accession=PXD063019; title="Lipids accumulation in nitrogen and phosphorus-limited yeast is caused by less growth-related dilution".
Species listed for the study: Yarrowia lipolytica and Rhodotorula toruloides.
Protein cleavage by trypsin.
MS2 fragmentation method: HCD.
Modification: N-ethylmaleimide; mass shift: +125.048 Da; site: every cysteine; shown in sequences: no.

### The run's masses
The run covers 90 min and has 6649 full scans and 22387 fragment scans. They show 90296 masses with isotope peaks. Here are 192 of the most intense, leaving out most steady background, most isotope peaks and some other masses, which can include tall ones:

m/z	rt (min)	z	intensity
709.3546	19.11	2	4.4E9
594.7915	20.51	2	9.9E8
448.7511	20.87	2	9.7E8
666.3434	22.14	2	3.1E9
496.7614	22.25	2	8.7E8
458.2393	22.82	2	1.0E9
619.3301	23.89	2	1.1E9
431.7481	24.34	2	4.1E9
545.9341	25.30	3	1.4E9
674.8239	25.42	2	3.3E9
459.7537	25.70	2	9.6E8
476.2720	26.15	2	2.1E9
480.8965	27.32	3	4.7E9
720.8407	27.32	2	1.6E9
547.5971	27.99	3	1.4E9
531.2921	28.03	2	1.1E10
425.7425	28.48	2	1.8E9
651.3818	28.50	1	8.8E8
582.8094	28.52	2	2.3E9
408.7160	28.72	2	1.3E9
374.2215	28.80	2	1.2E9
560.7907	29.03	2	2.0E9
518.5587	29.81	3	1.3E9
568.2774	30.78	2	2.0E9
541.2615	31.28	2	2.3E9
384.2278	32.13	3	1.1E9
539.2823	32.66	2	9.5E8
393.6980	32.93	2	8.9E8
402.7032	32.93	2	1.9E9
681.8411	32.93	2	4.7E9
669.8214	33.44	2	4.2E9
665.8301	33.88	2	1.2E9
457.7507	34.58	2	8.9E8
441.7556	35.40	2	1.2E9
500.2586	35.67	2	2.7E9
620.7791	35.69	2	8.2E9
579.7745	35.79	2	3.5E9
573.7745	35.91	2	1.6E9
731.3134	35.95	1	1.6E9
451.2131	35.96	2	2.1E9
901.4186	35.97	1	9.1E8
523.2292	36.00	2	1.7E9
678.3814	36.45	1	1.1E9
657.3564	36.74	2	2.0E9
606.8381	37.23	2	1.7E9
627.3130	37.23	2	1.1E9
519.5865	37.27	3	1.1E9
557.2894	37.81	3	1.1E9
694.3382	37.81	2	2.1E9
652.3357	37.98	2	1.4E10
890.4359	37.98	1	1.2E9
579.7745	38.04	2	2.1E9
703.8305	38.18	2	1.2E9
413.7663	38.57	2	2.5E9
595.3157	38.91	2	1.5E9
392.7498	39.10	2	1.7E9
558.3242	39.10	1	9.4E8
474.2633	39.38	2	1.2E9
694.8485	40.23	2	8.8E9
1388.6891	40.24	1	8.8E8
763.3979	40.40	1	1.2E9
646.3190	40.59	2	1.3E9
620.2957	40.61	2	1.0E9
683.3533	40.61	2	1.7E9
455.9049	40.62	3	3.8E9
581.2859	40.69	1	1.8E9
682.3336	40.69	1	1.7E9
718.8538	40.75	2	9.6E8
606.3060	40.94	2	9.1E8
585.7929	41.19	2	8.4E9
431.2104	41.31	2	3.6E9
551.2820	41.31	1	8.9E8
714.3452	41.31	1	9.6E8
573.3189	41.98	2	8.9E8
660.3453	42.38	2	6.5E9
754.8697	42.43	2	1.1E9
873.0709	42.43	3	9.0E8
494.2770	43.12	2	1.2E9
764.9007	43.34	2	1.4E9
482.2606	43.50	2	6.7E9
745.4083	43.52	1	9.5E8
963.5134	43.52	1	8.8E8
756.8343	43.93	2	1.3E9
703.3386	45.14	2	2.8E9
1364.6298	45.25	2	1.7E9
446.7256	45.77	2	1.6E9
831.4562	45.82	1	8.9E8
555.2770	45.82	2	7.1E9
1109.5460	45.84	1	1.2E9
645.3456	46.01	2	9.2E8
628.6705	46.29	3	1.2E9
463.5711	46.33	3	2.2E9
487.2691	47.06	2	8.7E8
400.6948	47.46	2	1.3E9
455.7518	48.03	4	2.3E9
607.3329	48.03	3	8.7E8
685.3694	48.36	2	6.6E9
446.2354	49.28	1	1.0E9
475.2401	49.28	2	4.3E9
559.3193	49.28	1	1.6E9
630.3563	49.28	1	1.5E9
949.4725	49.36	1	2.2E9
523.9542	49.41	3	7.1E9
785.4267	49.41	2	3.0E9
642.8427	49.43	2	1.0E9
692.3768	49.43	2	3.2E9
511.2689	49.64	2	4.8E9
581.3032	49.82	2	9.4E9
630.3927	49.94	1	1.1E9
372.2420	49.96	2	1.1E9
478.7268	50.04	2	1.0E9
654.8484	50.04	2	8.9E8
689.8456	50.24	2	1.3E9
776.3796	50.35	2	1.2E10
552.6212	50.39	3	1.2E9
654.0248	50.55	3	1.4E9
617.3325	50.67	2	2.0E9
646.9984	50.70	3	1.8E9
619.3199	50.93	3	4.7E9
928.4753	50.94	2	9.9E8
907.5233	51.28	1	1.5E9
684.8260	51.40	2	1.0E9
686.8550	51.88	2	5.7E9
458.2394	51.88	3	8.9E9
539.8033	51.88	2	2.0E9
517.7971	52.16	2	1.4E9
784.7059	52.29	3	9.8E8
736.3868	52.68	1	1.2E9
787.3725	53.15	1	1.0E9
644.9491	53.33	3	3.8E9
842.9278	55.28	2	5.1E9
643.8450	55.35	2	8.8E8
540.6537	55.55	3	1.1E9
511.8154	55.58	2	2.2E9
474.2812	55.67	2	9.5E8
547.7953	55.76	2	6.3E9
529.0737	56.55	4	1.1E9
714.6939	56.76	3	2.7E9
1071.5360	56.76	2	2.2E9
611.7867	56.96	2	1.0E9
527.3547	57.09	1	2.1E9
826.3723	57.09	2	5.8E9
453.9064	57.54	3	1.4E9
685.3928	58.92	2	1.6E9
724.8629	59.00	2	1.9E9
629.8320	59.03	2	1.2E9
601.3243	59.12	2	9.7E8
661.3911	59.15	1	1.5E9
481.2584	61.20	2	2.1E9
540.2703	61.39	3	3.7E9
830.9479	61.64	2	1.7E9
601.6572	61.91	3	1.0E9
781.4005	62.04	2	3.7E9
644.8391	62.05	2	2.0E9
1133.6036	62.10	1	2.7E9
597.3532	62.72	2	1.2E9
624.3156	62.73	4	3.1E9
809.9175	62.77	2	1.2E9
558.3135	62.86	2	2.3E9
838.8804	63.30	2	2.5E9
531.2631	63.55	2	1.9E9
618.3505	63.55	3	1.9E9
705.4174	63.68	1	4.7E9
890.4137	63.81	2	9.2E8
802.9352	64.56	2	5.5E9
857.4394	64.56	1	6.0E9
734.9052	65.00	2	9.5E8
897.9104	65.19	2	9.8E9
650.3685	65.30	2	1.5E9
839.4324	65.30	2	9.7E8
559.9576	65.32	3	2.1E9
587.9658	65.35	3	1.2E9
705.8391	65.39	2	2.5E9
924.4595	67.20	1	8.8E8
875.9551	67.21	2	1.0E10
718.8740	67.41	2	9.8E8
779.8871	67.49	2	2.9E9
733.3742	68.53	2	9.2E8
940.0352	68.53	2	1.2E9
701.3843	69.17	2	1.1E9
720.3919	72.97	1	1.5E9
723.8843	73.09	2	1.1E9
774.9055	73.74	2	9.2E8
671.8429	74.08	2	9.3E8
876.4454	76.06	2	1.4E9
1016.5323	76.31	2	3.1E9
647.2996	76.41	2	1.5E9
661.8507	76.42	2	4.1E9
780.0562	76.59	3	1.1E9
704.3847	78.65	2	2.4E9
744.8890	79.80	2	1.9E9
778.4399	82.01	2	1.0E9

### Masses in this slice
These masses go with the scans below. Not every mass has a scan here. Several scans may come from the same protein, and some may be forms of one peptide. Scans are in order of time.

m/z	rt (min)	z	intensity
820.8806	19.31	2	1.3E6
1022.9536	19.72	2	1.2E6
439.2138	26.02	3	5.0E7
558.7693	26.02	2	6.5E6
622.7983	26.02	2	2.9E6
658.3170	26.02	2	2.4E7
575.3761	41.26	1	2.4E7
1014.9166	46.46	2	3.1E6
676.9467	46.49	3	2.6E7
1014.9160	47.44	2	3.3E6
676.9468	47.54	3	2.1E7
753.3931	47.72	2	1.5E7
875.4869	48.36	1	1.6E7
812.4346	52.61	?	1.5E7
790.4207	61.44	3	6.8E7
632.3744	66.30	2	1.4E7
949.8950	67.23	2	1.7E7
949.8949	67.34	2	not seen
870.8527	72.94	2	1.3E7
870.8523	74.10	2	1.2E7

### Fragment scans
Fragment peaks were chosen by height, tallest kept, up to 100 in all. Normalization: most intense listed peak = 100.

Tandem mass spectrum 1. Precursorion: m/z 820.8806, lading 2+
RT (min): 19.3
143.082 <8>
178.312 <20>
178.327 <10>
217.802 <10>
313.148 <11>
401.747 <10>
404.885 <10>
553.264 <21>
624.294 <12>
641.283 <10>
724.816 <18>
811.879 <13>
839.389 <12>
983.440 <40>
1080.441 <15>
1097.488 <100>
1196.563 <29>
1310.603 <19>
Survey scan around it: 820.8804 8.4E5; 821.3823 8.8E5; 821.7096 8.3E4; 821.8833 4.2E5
Proposed peptide: AASTNVNGSSQASTSMK
ID confidence: almost certain, 99%
Source protein: TEA domain-containing protein (AAT19DRAFT_15639, A0A2T0A7R6)
Fragment ions: b2 (143.082), b4-H2O (313.148), y5 (553.264), y6 (624.294), b7-NH3 (641.283), prec-H2O(2+) (811.879), y8 (839.389), y10 (983.440), y11 (1097.488), y12 (1196.563), y13 (1310.603)

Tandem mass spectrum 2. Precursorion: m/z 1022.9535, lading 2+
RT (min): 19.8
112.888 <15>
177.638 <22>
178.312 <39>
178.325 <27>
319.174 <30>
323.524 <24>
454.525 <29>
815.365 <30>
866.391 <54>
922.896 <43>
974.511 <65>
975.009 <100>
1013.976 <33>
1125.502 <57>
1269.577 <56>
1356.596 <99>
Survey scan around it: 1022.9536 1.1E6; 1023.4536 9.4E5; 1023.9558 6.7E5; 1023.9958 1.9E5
Proposed peptide: SLTGGSDASGSSTAGSSGATSGSR
ID confidence: highly likely, 90%
Source protein: Uncharacterized protein (FGENESH: predicted gene_1.605, A0A0K3C513)
Fragment ions: y3 (319.174), y19(2+) (815.365), y10 (866.391), y22(2+) (922.896), y13 (1125.502), y15 (1269.577), y16 (1356.596)

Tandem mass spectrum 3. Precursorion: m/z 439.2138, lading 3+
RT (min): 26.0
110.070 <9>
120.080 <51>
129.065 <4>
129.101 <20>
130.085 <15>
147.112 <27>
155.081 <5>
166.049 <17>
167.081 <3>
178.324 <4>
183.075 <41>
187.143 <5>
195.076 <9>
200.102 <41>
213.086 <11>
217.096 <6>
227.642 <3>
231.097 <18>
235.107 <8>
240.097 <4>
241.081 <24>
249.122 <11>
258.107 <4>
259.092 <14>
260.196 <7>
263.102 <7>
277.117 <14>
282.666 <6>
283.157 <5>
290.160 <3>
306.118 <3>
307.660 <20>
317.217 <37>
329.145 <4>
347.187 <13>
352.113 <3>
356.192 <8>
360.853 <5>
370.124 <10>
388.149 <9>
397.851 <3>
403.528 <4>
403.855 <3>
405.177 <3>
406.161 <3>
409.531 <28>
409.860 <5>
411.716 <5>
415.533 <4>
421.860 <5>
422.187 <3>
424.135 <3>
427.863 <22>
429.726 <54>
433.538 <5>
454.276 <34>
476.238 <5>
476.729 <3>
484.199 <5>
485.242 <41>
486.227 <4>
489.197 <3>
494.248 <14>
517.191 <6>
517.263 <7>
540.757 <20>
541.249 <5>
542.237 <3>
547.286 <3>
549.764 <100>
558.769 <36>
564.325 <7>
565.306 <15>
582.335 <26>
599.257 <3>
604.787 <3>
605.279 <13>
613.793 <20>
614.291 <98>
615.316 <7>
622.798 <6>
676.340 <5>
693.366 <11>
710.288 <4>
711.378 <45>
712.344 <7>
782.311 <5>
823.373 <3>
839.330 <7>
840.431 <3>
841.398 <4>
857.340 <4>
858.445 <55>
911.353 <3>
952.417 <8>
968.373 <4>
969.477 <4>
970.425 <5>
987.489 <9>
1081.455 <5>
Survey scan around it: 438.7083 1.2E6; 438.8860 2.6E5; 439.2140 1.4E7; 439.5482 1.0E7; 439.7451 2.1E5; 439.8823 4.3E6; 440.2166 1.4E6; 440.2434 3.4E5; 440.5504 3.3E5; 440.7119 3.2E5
Proposed peptide: AQEEFEQHGLK
ID confidence: almost certain, 99%
Source protein: tRNA (adenine(58)-N(1))-methyltransferase catalytic subunit TRM61 (FGENESH: predicted gene_15.177, A0A0K3CRD0)
Fragment ions: Imm-H (110.070), Imm-F (120.080), y1-H2O (129.101), y1-NH3 (130.085), y1 (147.112), b2-NH3 (183.075), b2 (200.102), y4(2+) (227.642), internal EE-CO (231.097), internal QE-H2O (240.097), internal EE-H2O (241.081), internal EF-CO (249.122), internal QE (258.107), internal EE (259.092), y2 (260.196), internal EF (277.117), y5-NH3(2+) (283.157), y3 (317.217), b3 (329.145), y6-H2O(2+) (347.187), y6(2+) (356.192), internal EEF-H2O (388.149), internal FEQ (405.177), internal EEF (406.161), y10(3+) (415.533), y7(2+) (429.726), prec-NH3(3+) (433.538), y4 (454.276), y8-H2O(2+) (485.242), y8(2+) (494.248), internal FEQH (542.237), y9-H2O(2+) (549.764), y9(2+) (558.769), y5-NH3 (565.306), y5 (582.335), y10-H2O(2+) (613.793), y10(2+) (622.798), y6-H2O (693.366), y6 (711.378), y7-H2O (840.431), y7 (858.445), y8-H2O (969.477), y8 (987.489)

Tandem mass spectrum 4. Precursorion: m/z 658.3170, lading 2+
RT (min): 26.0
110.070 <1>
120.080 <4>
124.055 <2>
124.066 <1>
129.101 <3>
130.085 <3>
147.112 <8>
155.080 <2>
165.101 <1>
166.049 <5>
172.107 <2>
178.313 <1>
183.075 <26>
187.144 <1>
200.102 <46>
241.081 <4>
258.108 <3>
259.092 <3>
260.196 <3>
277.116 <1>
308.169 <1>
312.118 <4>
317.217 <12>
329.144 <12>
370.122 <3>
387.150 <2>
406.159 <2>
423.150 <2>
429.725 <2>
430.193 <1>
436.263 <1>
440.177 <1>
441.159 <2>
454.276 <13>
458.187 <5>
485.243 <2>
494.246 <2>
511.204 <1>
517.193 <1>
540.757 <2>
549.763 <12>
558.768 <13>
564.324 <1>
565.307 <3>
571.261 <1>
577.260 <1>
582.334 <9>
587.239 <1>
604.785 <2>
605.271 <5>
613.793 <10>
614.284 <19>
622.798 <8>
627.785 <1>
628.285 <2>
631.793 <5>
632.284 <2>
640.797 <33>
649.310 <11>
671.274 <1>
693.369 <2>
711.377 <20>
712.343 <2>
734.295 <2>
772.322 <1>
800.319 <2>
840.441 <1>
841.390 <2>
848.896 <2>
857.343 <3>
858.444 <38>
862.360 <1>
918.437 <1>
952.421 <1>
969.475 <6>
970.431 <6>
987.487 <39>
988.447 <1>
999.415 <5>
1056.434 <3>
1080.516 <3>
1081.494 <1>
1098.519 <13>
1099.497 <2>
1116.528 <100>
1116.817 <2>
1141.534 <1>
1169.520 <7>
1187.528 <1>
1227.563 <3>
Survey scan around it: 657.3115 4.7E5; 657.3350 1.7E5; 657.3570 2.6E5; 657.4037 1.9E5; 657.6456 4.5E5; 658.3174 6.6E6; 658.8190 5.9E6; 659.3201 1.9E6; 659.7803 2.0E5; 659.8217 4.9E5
The same neutral mass as scan 3, at another charge and at about the same time. Shared peaks include that scan's y5, y6, y7, y7(2+), y8, y8(2+), y9(2+) and y10(2+).
Proposed peptide: AQEEFEQHGLK
ID confidence: almost certain, 99%
Source protein: tRNA (adenine(58)-N(1))-methyltransferase catalytic subunit TRM61 (FGENESH: predicted gene_15.177, A0A0K3CRD0)
Fragment ions: Imm-H (110.070), Imm-F (120.080), y1-H2O (129.101), y1-NH3 (130.085), y1 (147.112), a2 (172.107), b2-NH3 (183.075), b2 (200.102), internal EE-H2O (241.081), internal QE (258.108), internal EE (259.092), y2 (260.196), internal EF (277.116), internal HGL (308.169), b3-NH3 (312.118), y3 (317.217), b3 (329.144), internal QEE (387.150), internal EEF (406.159), y7(2+) (429.725), a4 (430.193), y4-H2O (436.263), b4-H2O (440.177), b4-NH3 (441.159), y4 (454.276), b4 (458.187), y8-H2O(2+) (485.243), y8(2+) (494.246), y9-H2O(2+) (549.763), y9(2+) (558.768), y5-NH3 (565.307), y5 (582.334), b5-H2O (587.239), y10-H2O(2+) (613.793), y10-NH3(2+) (614.284), y10(2+) (622.798), prec-H2O(2+) (649.310), y6-H2O (693.369), y6 (711.377), b6 (734.295), y7-H2O (840.441), y7 (858.444), b7 (862.360), y8-H2O (969.475), y8 (987.487), b8 (999.415), b9 (1056.434), y9-H2O (1098.519), y9-NH3 (1099.497), y9 (1116.528), b10 (1169.520), y10-NH3 (1227.563)

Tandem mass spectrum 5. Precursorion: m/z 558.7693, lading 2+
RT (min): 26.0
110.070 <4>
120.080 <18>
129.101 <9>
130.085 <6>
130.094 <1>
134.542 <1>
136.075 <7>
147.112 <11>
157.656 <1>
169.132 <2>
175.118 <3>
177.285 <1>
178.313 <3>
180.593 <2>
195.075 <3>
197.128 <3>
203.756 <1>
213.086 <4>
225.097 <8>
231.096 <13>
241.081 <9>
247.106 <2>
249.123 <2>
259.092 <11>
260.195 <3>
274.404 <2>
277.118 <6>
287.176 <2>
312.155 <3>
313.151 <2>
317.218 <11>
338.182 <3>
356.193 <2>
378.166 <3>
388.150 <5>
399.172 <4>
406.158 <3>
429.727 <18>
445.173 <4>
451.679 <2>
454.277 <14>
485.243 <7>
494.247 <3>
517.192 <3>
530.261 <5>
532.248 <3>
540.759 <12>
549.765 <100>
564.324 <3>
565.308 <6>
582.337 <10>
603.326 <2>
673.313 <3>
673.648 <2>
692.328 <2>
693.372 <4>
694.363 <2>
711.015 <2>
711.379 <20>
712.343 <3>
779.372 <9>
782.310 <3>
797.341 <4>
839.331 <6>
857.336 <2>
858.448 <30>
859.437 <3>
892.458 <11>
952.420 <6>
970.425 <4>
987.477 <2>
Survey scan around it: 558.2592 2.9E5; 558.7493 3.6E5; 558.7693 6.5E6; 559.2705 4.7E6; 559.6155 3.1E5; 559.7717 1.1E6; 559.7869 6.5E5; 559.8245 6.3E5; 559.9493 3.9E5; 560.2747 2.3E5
Compared with scan 4, the neutral mass is about 199.10 Da lighter. The two peak together, so the shorter may have broken off the longer in the ion source. Shared peaks include that scan's y3, y4, y5, y6, y7, y7(2+), y8 and y8(2+). Moved by the same mass: that scan's b4 to 259.092 (b2 here), b9 to 857.336 (b7 here), b10 to 970.425 (b8 here).
Proposed peptide: EEFEQHGLK
ID confidence: almost certain, 99%
Source protein: tRNA (adenine(58)-N(1))-methyltransferase catalytic subunit TRM61 (FGENESH: predicted gene_15.177, A0A0K3CRD0)
Fragment ions: Imm-H (110.070), Imm-F (120.080), y1-H2O (129.101), y1-NH3 (130.085), y1 (147.112), a2 (231.096), b2-H2O (241.081), internal EF-CO (249.123), b2 (259.092), y2 (260.195), internal EF (277.118), y3 (317.218), y6(2+) (356.193), a3 (378.166), b3-H2O (388.150), b3 (406.158), y7(2+) (429.727), y4 (454.277), y8-H2O(2+) (485.243), y8(2+) (494.247), b4-H2O (517.192), prec-H2O(2+) (549.765), y5-NH3 (565.308), y5 (582.337), y6-H2O (693.372), y6-NH3 (694.363), y6 (711.379), b6-H2O (782.310), b7-H2O (839.331), b7 (857.336), y7 (858.448), b8-H2O (952.420), b8 (970.425), y8 (987.477)

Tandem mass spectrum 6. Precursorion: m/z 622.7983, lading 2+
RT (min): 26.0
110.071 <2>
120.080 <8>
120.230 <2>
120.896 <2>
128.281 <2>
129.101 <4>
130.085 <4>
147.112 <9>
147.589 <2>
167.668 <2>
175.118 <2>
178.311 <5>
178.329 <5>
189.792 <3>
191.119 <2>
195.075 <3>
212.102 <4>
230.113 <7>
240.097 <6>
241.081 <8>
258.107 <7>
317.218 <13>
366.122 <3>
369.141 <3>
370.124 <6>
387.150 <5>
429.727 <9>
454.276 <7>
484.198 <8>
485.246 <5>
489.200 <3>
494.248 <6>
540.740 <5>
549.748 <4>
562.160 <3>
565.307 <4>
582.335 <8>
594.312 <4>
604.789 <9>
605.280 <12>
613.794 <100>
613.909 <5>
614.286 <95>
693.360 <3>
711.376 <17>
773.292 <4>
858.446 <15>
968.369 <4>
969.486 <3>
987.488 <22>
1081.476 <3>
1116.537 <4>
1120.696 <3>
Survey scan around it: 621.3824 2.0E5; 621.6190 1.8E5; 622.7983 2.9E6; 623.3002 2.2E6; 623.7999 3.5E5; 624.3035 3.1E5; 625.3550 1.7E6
Relative to scan 4, this peptide measures about 71.04 Da lighter. The two peak together, so the shorter may have broken off the longer in the ion source. Recurring here: scan 4's y4, y5, y6, y7, y7(2+), y8, y8(2+) and y9. Moved by the same mass: that scan's b3 to 258.107 (b2 here), b4 to 387.150 (b3 here).
Proposed peptide: QEEFEQHGLK
ID confidence: almost certain, 99%
Source protein: tRNA (adenine(58)-N(1))-methyltransferase catalytic subunit TRM61 (FGENESH: predicted gene_15.177, A0A0K3CRD0)
Fragment ions: Imm-H (110.071), Imm-F (120.080), y1-H2O (129.101), y1-NH3 (130.085), y1 (147.112), a2 (230.113), b2-H2O (240.097), b2-NH3 (241.081), b2 (258.107), y3 (317.218), b3-H2O (369.141), b3-NH3 (370.124), b3 (387.150), y7(2+) (429.727), y4 (454.276), b8-H2O(2+) (484.198), y8-H2O(2+) (485.246), y8(2+) (494.248), b9-H2O(2+) (540.740), b9(2+) (549.748), y5-NH3 (565.307), y5 (582.335), prec-H2O(2+) (613.794), prec-NH3(2+) (614.286), y6-H2O (693.360), y6 (711.376), y7 (858.446), b8-NH3 (968.369), y8-H2O (969.486), y8 (987.488), y9 (1116.537)

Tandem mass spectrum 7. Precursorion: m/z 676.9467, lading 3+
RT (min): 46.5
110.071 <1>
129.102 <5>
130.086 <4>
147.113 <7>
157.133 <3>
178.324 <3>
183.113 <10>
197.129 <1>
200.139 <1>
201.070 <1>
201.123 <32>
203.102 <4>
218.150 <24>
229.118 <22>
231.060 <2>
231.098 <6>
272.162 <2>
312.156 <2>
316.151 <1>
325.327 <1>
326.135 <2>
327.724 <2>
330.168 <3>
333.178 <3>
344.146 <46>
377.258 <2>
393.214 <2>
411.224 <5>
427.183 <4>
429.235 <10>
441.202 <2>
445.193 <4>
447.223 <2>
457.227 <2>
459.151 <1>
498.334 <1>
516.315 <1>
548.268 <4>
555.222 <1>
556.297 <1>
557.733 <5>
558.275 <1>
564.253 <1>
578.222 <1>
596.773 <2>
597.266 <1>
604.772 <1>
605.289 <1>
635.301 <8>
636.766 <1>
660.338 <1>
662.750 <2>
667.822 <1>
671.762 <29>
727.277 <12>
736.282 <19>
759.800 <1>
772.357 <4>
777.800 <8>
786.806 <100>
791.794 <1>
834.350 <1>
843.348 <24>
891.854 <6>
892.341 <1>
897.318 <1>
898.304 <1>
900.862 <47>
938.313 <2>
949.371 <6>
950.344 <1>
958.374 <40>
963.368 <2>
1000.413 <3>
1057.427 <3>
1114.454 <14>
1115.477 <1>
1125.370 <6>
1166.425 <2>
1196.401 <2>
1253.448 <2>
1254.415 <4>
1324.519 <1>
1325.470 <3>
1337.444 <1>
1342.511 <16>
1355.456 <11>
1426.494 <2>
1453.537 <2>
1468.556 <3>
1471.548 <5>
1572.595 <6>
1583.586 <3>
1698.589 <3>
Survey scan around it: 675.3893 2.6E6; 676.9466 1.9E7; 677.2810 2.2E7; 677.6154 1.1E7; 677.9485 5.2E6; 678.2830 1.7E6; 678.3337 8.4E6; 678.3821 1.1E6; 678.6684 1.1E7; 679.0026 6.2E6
Proposed peptide: LDDITECGGCHSTNDAK
ID confidence: almost certain, 99%
Source protein: RHTO0S07e00518g1_1 (RHTO0S_07e00518g, A0A061AZA3)
Fragment ions: Imm-H (110.071), y1-H2O (129.102), y1-NH3 (130.086), y1 (147.113), y2-H2O (200.139), a2 (201.123), internal TE-CO (203.102), y2 (218.150), b2 (229.118), internal DD (231.060), internal TE (231.098), internal DIT-H2O (312.156), a3 (316.151), b3-H2O (326.135), internal DIT (330.168), y3 (333.178), b3 (344.146), a4 (429.235), internal DDIT (445.193), y4 (447.223), b4 (457.227), internal TEC (459.151), y5 (548.268), y10(2+) (557.733), b5 (558.275), y6 (635.301), y11-H2O(2+) (662.750), y11(2+) (671.762), y12-H2O(2+) (727.277), y12(2+) (736.282), y7 (772.357), y13-H2O(2+) (777.800), y13(2+) (786.806), y14-H2O(2+) (834.350), y14(2+) (843.348), y15-H2O(2+) (891.854), y15-NH3(2+) (892.341), y15(2+) (900.862), y16-H2O(2+) (949.371), y16(2+) (958.374), y8 (1000.413), y9 (1057.427), y10 (1114.454), y11-H2O (1324.519), y11 (1342.511), y12-H2O (1453.537), y12 (1471.548), y13 (1572.595)

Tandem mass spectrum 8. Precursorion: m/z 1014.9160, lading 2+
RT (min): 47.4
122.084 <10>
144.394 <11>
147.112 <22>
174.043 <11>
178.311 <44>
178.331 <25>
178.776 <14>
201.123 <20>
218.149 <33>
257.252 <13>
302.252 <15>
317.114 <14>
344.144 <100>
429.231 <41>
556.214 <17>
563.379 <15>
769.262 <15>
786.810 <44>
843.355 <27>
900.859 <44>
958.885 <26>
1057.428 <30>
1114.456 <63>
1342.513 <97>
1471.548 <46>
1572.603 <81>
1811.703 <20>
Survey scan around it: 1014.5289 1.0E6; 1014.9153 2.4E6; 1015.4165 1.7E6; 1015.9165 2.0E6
The same neutral mass as scan 7, in a different charge state. Shared peaks include scan 7's y9, y10, y11, y12, y13, y13(2+), y14(2+) and y15(2+).
Proposed peptide: LDDITECGGCHSTNDAK
ID confidence: almost certain, 99%
Source protein: RHTO0S07e00518g1_1 (RHTO0S_07e00518g, A0A061AZA3)
Fragment ions: y1 (147.112), a2 (201.123), y2 (218.149), b3 (344.144), y13(2+) (786.810), y14(2+) (843.355), y15(2+) (900.859), y9 (1057.428), y10 (1114.456), y11 (1342.513), y12 (1471.548), y13 (1572.603), b15 (1811.703)

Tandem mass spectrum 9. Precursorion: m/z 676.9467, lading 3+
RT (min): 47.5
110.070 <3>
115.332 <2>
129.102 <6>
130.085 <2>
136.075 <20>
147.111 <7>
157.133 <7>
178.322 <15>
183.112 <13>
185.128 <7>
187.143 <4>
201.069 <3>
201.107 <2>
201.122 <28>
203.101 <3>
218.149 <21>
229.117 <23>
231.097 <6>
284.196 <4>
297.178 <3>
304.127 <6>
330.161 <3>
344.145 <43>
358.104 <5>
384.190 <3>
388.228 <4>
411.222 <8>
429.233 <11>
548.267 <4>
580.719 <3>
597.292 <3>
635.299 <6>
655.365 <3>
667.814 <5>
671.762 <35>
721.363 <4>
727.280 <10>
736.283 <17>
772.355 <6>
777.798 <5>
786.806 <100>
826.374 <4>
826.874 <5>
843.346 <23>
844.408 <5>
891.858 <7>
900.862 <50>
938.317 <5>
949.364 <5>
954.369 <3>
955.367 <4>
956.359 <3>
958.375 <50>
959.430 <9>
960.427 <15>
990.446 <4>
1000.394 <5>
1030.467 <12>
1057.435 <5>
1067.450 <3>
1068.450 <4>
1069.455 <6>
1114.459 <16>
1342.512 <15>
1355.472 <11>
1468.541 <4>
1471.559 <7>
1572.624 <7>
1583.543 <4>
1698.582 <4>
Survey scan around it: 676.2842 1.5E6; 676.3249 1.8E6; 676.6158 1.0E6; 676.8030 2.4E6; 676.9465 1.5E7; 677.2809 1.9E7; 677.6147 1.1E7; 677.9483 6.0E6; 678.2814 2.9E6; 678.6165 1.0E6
Same precursor as scan 7. Recurring here: scan 7's y11, y11(2+), y12, y12(2+), y13(2+), y14(2+), y15(2+) and y16(2+).
Proposed peptide: LDDITECGGCHSTNDAK
ID confidence: almost certain, 99%
Source protein: RHTO0S07e00518g1_1 (RHTO0S_07e00518g, A0A061AZA3)
Fragment ions: Imm-H (110.070), y1-H2O (129.102), y1-NH3 (130.085), y1 (147.111), a2 (201.122), internal TE-CO (203.101), y2 (218.149), b2 (229.117), internal TE (231.097), b3 (344.145), internal EC (358.104), y5 (548.267), y6 (635.299), y11(2+) (671.762), y12-H2O(2+) (727.280), y12(2+) (736.283), y7 (772.355), y13-H2O(2+) (777.798), y13(2+) (786.806), y14(2+) (843.346), y15-H2O(2+) (891.858), y15(2+) (900.862), y16-H2O(2+) (949.364), y16(2+) (958.375), y9 (1057.435), y10 (1114.459), y11 (1342.512), y12 (1471.559)

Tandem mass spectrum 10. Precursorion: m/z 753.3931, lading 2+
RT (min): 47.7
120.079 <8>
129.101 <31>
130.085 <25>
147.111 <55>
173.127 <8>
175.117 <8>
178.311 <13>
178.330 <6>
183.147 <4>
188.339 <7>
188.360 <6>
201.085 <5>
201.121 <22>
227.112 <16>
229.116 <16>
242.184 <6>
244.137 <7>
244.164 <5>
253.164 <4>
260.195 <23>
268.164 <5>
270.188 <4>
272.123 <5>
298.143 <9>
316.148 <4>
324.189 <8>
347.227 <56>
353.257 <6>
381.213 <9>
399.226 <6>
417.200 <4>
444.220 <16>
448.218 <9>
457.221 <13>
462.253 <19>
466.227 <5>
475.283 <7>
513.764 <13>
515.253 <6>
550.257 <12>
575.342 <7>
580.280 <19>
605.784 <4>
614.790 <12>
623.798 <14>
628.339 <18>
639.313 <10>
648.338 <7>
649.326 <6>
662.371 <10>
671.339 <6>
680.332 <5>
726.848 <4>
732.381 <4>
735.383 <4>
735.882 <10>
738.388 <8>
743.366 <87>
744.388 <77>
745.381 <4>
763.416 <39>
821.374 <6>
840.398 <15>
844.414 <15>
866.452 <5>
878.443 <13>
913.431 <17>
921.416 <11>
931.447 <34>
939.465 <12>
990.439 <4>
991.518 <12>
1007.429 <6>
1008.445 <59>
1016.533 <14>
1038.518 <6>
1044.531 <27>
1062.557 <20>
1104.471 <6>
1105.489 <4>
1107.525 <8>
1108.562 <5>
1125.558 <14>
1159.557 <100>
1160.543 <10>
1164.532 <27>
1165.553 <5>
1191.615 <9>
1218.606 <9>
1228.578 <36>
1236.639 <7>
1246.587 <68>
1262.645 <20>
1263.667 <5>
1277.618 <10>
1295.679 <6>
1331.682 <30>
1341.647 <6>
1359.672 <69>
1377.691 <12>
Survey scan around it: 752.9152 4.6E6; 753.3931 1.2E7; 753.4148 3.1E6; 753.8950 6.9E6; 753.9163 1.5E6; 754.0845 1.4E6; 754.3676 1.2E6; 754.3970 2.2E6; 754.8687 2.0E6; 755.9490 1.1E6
Proposed peptide: SRAEALDTSLDSLK
ID confidence: almost certain, 99%
Source protein: Vacuolar protein sorting-associated protein 51 homolog (AAT19DRAFT_12479, A0A2T0AGC1)
Fragment ions: y1-H2O (129.101), y1-NH3 (130.085), y1 (147.111), internal SL-CO (173.127), internal AE (201.085), internal SL (201.121), b2-NH3 (227.112), internal LD (229.116), y2-H2O (242.184), b2 (244.137), y2 (260.195), internal AEA (272.123), internal SLD (316.148), y3 (347.227), b4 (444.220), b9-H2O(2+) (457.221), y4 (462.253), b9(2+) (466.227), b10-H2O(2+) (513.764), b5 (515.253), y5 (575.342), b11(2+) (580.280), b12-H2O(2+) (614.790), b12(2+) (623.798), b6 (628.339), y6 (662.371), b13-H2O(2+) (671.339), b13(2+) (680.332), b7 (743.366), prec-H2O(2+) (744.388), y7 (763.416), b8 (844.414), y8 (878.443), b9-H2O (913.431), b9 (931.447), y9 (991.518), a10 (1016.533), b10 (1044.531), y10 (1062.557), b11 (1159.557), y11 (1191.615), b12-H2O (1228.578), b12 (1246.587), y12 (1262.645), a13 (1331.682), b13-H2O (1341.647), b13 (1359.672)

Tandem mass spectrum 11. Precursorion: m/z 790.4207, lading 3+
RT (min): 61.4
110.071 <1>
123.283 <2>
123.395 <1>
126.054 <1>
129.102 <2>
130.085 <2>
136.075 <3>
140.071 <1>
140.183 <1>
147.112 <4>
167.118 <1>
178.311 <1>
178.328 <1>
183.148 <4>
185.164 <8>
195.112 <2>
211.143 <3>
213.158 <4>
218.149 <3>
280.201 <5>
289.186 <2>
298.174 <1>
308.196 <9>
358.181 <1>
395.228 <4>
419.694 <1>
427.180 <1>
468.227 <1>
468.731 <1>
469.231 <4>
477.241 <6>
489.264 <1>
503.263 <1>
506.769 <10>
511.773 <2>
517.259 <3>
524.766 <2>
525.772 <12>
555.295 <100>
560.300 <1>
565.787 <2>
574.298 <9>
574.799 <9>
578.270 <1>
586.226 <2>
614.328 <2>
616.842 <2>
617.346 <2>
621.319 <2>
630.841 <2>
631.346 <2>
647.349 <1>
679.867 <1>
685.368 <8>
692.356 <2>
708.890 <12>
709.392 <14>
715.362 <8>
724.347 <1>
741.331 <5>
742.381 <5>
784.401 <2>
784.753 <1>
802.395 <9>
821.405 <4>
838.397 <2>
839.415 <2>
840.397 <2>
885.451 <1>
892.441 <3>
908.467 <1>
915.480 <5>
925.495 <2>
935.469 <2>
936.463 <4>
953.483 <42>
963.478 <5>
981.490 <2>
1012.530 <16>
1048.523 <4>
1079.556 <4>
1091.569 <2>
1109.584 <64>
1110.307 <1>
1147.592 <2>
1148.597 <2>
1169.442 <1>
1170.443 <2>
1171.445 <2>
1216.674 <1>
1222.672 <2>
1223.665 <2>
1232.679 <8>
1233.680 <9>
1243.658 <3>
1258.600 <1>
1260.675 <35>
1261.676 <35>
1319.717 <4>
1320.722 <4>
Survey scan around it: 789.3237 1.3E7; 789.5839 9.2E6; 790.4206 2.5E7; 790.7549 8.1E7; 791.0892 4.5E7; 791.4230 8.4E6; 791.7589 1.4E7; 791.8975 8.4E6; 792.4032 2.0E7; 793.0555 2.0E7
Proposed peptide: LVYTHAGPNPPIPPLSPEAEAAK
ID confidence: almost certain, 99%
Source protein: BY PROTMAP: gi|472584032|gb|EMS21648.1| thioredoxin h [Rhodosporidium toruloides NP11] gi|647400327|emb|CDR45709.1| RHTO0S11e03532g1_1 [Rhodosporidium toruloides] (FGENESH: predicted gene_3.133, A0A0K3CF59)
Fragment ions: Imm-H (110.071), y1-H2O (129.102), y1-NH3 (130.085), Imm-Y (136.075), y1 (147.112), internal PP-CO (167.118), internal PI-CO (183.148), a2 (185.164), internal PP (195.112), internal PI (211.143), b2 (213.158), y2 (218.149), y3 (289.186), internal PLS (298.174), internal PPI (308.196), y7(2+) (358.181), internal PPLS (395.228), internal PEAE (427.180), b9-NH3(2+) (468.731), b9(2+) (477.241), y5 (489.264), y10(2+) (506.769), b10-NH3(2+) (517.259), b10(2+) (525.772), y11(2+) (555.295), b11-NH3(2+) (565.787), b11(2+) (574.298), b11(2+) 13C (574.799), b5 (614.328), internal PPLSPE (621.319), b12(2+) (630.841), b12(2+) 13C (631.346), b6 (685.368), y14(2+) (708.890), y14(2+) 13C (709.392), y7 (715.362), b7 (742.381), prec-NH3(3+) (784.753), y8 (802.395), y9 (915.480), a9 (925.495), b9-H2O (935.469), b9-NH3 (936.463), b9 (953.483), y10 (1012.530), y11-H2O (1091.569), y11 (1109.584), b11 (1147.592), b11 13C (1148.597), y12 (1222.672), y12 13C (1223.665), a12 (1232.679), a12 13C (1233.680), b12-NH3 (1243.658), b12 (1260.675), b12 13C (1261.676), y13 (1319.717), y13 13C (1320.722)

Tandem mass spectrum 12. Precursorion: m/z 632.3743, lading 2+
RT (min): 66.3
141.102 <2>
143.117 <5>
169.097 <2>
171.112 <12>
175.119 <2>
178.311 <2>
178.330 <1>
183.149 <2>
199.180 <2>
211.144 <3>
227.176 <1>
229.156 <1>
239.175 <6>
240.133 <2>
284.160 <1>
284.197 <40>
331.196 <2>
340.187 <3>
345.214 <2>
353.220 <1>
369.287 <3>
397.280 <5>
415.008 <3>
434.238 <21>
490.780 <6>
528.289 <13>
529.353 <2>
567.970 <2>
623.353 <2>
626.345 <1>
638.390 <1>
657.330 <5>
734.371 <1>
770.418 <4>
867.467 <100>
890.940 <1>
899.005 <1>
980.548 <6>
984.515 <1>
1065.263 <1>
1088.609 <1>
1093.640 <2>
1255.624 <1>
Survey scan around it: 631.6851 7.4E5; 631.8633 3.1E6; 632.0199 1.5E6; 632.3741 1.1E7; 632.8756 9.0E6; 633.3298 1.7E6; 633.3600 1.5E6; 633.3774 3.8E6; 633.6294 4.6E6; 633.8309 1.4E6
Proposed peptide: AVLLPLEPAQGR
ID confidence: almost certain, 99%
Source protein: tRNA (adenine(58)-N(1))-methyltransferase catalytic subunit TRM61 (FGENESH: predicted gene_15.177, A0A0K3CRD0)
Fragment ions: internal PA-CO (141.102), a2 (143.117), internal PA (169.097), b2 (171.112), y1 (175.119), internal LP-CO (183.149), internal LL-CO (199.180), internal LP (211.144), internal LL (227.176), b3 (284.197), internal PLE (340.187), a4 (369.287), b4 (397.280), y8(2+) (434.238), y9(2+) (490.780), y5 (528.289), y6 (657.330), y7 (770.418), y8 (867.467), y9 (980.548), y10 (1093.640)

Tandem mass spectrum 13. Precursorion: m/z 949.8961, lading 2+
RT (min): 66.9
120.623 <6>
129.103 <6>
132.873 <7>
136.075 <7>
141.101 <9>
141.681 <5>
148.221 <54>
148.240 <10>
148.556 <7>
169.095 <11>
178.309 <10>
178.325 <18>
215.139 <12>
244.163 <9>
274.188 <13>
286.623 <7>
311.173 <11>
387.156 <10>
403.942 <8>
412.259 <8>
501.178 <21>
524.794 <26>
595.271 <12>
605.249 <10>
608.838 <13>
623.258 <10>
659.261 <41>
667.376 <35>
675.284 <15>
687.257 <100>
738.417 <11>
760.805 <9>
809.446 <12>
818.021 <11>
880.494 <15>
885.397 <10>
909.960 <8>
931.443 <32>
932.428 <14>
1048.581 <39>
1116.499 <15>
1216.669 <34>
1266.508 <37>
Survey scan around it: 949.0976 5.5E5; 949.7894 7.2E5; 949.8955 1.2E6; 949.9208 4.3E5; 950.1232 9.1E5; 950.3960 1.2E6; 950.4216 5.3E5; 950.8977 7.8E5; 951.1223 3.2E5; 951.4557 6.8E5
Proposed peptide: AGEEFVFSDACAQDER
ID confidence: about even, 60%
Source protein: RHTO0S07e00518g1_1 (RHTO0S_07e00518g, A0A061AZA3), if the peptide is right
Fragment ions: b4 (387.156), y10 (1266.508)

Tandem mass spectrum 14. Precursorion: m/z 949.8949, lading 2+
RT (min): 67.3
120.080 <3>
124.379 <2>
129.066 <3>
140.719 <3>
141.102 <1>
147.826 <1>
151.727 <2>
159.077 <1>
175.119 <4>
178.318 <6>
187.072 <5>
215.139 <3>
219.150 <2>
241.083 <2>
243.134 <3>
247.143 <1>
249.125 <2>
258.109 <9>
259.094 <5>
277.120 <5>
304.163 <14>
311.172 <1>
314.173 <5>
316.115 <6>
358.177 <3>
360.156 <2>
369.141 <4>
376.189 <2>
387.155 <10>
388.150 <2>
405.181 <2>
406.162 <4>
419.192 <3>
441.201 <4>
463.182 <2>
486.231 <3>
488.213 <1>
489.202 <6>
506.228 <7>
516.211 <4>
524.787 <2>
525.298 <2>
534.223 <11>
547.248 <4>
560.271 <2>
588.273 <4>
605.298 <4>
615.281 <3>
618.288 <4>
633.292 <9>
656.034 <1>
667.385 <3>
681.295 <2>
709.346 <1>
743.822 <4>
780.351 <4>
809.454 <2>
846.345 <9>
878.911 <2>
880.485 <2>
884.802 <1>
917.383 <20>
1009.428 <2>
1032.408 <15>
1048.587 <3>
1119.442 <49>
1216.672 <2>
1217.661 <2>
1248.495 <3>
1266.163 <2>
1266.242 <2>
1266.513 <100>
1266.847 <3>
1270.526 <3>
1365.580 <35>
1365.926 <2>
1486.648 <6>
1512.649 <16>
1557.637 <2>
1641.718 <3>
Proposed peptide: AGEEFVFSDACAQDER
ID confidence: almost certain, 99%
Source protein: RHTO0S07e00518g1_1 (RHTO0S_07e00518g, A0A061AZA3)
Fragment ions: Imm-F (120.080), b2 (129.066), internal GE-CO (159.077), y1 (175.119), internal GE (187.072), internal FV-CO (219.150), internal EE-H2O (241.083), internal FV (247.143), internal EF-CO (249.125), b3 (258.109), internal EE (259.094), internal EF (277.120), y2 (304.163), internal GEE (316.115), internal EFV-H2O (358.177), b4-H2O (369.141), internal EFV (376.189), b4 (387.155), internal EEF-H2O (388.150), internal EEF (406.162), y3 (419.192), internal GEEF (463.182), a5 (506.228), b5-H2O (516.211), b5 (534.223), y4 (547.248), a6 (605.298), b6-H2O (615.281), y5 (618.288), b6 (633.292), y6 (846.345), y7 (917.383), y8 (1032.408), y9 (1119.442), y10-H2O (1248.495), y10 (1266.513), y11 (1365.580), y12 (1512.649)

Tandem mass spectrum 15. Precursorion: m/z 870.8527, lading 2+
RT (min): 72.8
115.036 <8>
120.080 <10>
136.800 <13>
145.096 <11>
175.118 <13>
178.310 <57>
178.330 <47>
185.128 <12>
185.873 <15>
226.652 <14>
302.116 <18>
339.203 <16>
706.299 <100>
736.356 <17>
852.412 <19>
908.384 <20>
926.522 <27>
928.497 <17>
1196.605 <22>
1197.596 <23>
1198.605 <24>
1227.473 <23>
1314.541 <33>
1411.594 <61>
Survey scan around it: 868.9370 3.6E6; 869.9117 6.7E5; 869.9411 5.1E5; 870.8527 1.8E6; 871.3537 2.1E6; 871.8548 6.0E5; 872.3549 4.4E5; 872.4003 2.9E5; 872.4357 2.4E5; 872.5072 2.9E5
Proposed peptide: TCPSGDFGDFSCVR
ID confidence: highly likely, 90%
Source protein: RHTO0S07e00518g1_1 (RHTO0S_07e00518g, A0A061AZA3)
Fragment ions: Imm-F (120.080), y1 (175.118), a2 (302.116), y12(2+) (706.299), y7 (908.384), y11 (1314.541), y12 (1411.594)

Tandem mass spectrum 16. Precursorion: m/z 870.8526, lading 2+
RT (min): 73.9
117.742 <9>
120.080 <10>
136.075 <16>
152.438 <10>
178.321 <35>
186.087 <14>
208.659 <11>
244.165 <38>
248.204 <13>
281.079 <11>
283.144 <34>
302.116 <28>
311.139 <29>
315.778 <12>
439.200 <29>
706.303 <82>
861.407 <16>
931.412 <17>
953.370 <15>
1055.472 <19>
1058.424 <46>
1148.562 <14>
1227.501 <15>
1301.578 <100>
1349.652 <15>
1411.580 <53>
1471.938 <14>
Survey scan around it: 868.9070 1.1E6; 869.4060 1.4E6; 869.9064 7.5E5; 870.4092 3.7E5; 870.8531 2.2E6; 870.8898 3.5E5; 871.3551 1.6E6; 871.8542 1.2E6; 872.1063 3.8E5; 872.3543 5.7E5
Proposed peptide: TCPSGDFGDFSCVR
ID confidence: about even, 60%
Source protein: RHTO0S07e00518g1_1 (RHTO0S_07e00518g, A0A061AZA3), if the peptide is right
Fragment ions: Imm-F (120.080), a2 (302.116), y12(2+) (706.303), y8 (1055.472), y10 (1227.501), y12 (1411.580)

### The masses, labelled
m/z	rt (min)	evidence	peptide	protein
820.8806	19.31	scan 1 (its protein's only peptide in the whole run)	AASTNVNGSSQASTSMK	TEA domain-containing protein (A0A2T0A7R6) (rests on one peptide)
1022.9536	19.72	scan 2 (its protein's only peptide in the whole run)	SLTGGSDASGSSTAGSSGATSGSR	Uncharacterized protein (A0A0K3C513) (rests on one peptide)
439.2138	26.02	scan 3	AQEEFEQHGLK	tRNA (adenine(58)-N(1))-methyltransferase catalytic subunit TRM61 (A0A0K3CRD0)
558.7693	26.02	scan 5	EEFEQHGLK	tRNA (adenine(58)-N(1))-methyltransferase catalytic subunit TRM61 (A0A0K3CRD0)
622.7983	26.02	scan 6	QEEFEQHGLK	tRNA (adenine(58)-N(1))-methyltransferase catalytic subunit TRM61 (A0A0K3CRD0)
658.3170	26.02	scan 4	AQEEFEQHGLK	tRNA (adenine(58)-N(1))-methyltransferase catalytic subunit TRM61 (A0A0K3CRD0)
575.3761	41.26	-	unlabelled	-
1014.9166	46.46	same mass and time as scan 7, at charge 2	LDDITECGGCHSTNDAK	RHTO0S07e00518g1_1 (A0A061AZA3)
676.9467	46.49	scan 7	LDDITECGGCHSTNDAK	RHTO0S07e00518g1_1 (A0A061AZA3)
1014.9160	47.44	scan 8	LDDITECGGCHSTNDAK	RHTO0S07e00518g1_1 (A0A061AZA3)
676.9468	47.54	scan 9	LDDITECGGCHSTNDAK	RHTO0S07e00518g1_1 (A0A061AZA3)
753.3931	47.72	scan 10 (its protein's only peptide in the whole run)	SRAEALDTSLDSLK	Vacuolar protein sorting-associated protein 51 homolog (A0A2T0AGC1) (rests on one peptide)
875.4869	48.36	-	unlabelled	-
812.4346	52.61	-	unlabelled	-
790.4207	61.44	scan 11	LVYTHAGPNPPIPPLSPEAEAAK	BY PROTMAP: gi|472584032|gb|EMS21648.1| thioredoxin h [Rhodosporidium toruloides NP11] gi|647400327|emb|CDR45709.1| RHTO0S11e03532g1_1 [Rhodosporidium toruloides] (A0A0K3CF59)
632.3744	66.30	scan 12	AVLLPLEPAQGR	tRNA (adenine(58)-N(1))-methyltransferase catalytic subunit TRM61 (A0A0K3CRD0)
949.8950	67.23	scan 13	AGEEFVFSDACAQDER (uncertain)	RHTO0S07e00518g1_1 (A0A061AZA3), if the peptide is right
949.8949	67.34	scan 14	AGEEFVFSDACAQDER	RHTO0S07e00518g1_1 (A0A061AZA3)
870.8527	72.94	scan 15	TCPSGDFGDFSCVR	RHTO0S07e00518g1_1 (A0A061AZA3)
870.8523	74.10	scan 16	TCPSGDFGDFSCVR (uncertain)	RHTO0S07e00518g1_1 (A0A061AZA3), if the peptide is right

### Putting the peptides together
- Scans 3, 4, 5, 6 and 12: 4 peptides of tRNA (adenine(58)-N(1))-methyltransferase catalytic subunit TRM61 (FGENESH: predicted gene_15.177, A0A0K3CRD0). These scans cover residues 144-154 and 365-376 of its 406 residues.
- Scans 7, 8, 9, 14 and 15: 3 peptides of RHTO0S07e00518g1_1 (RHTO0S_07e00518g, A0A061AZA3). These scans cover residues 477-523 of its 562 residues. Scans 13 and 16 may belong here too.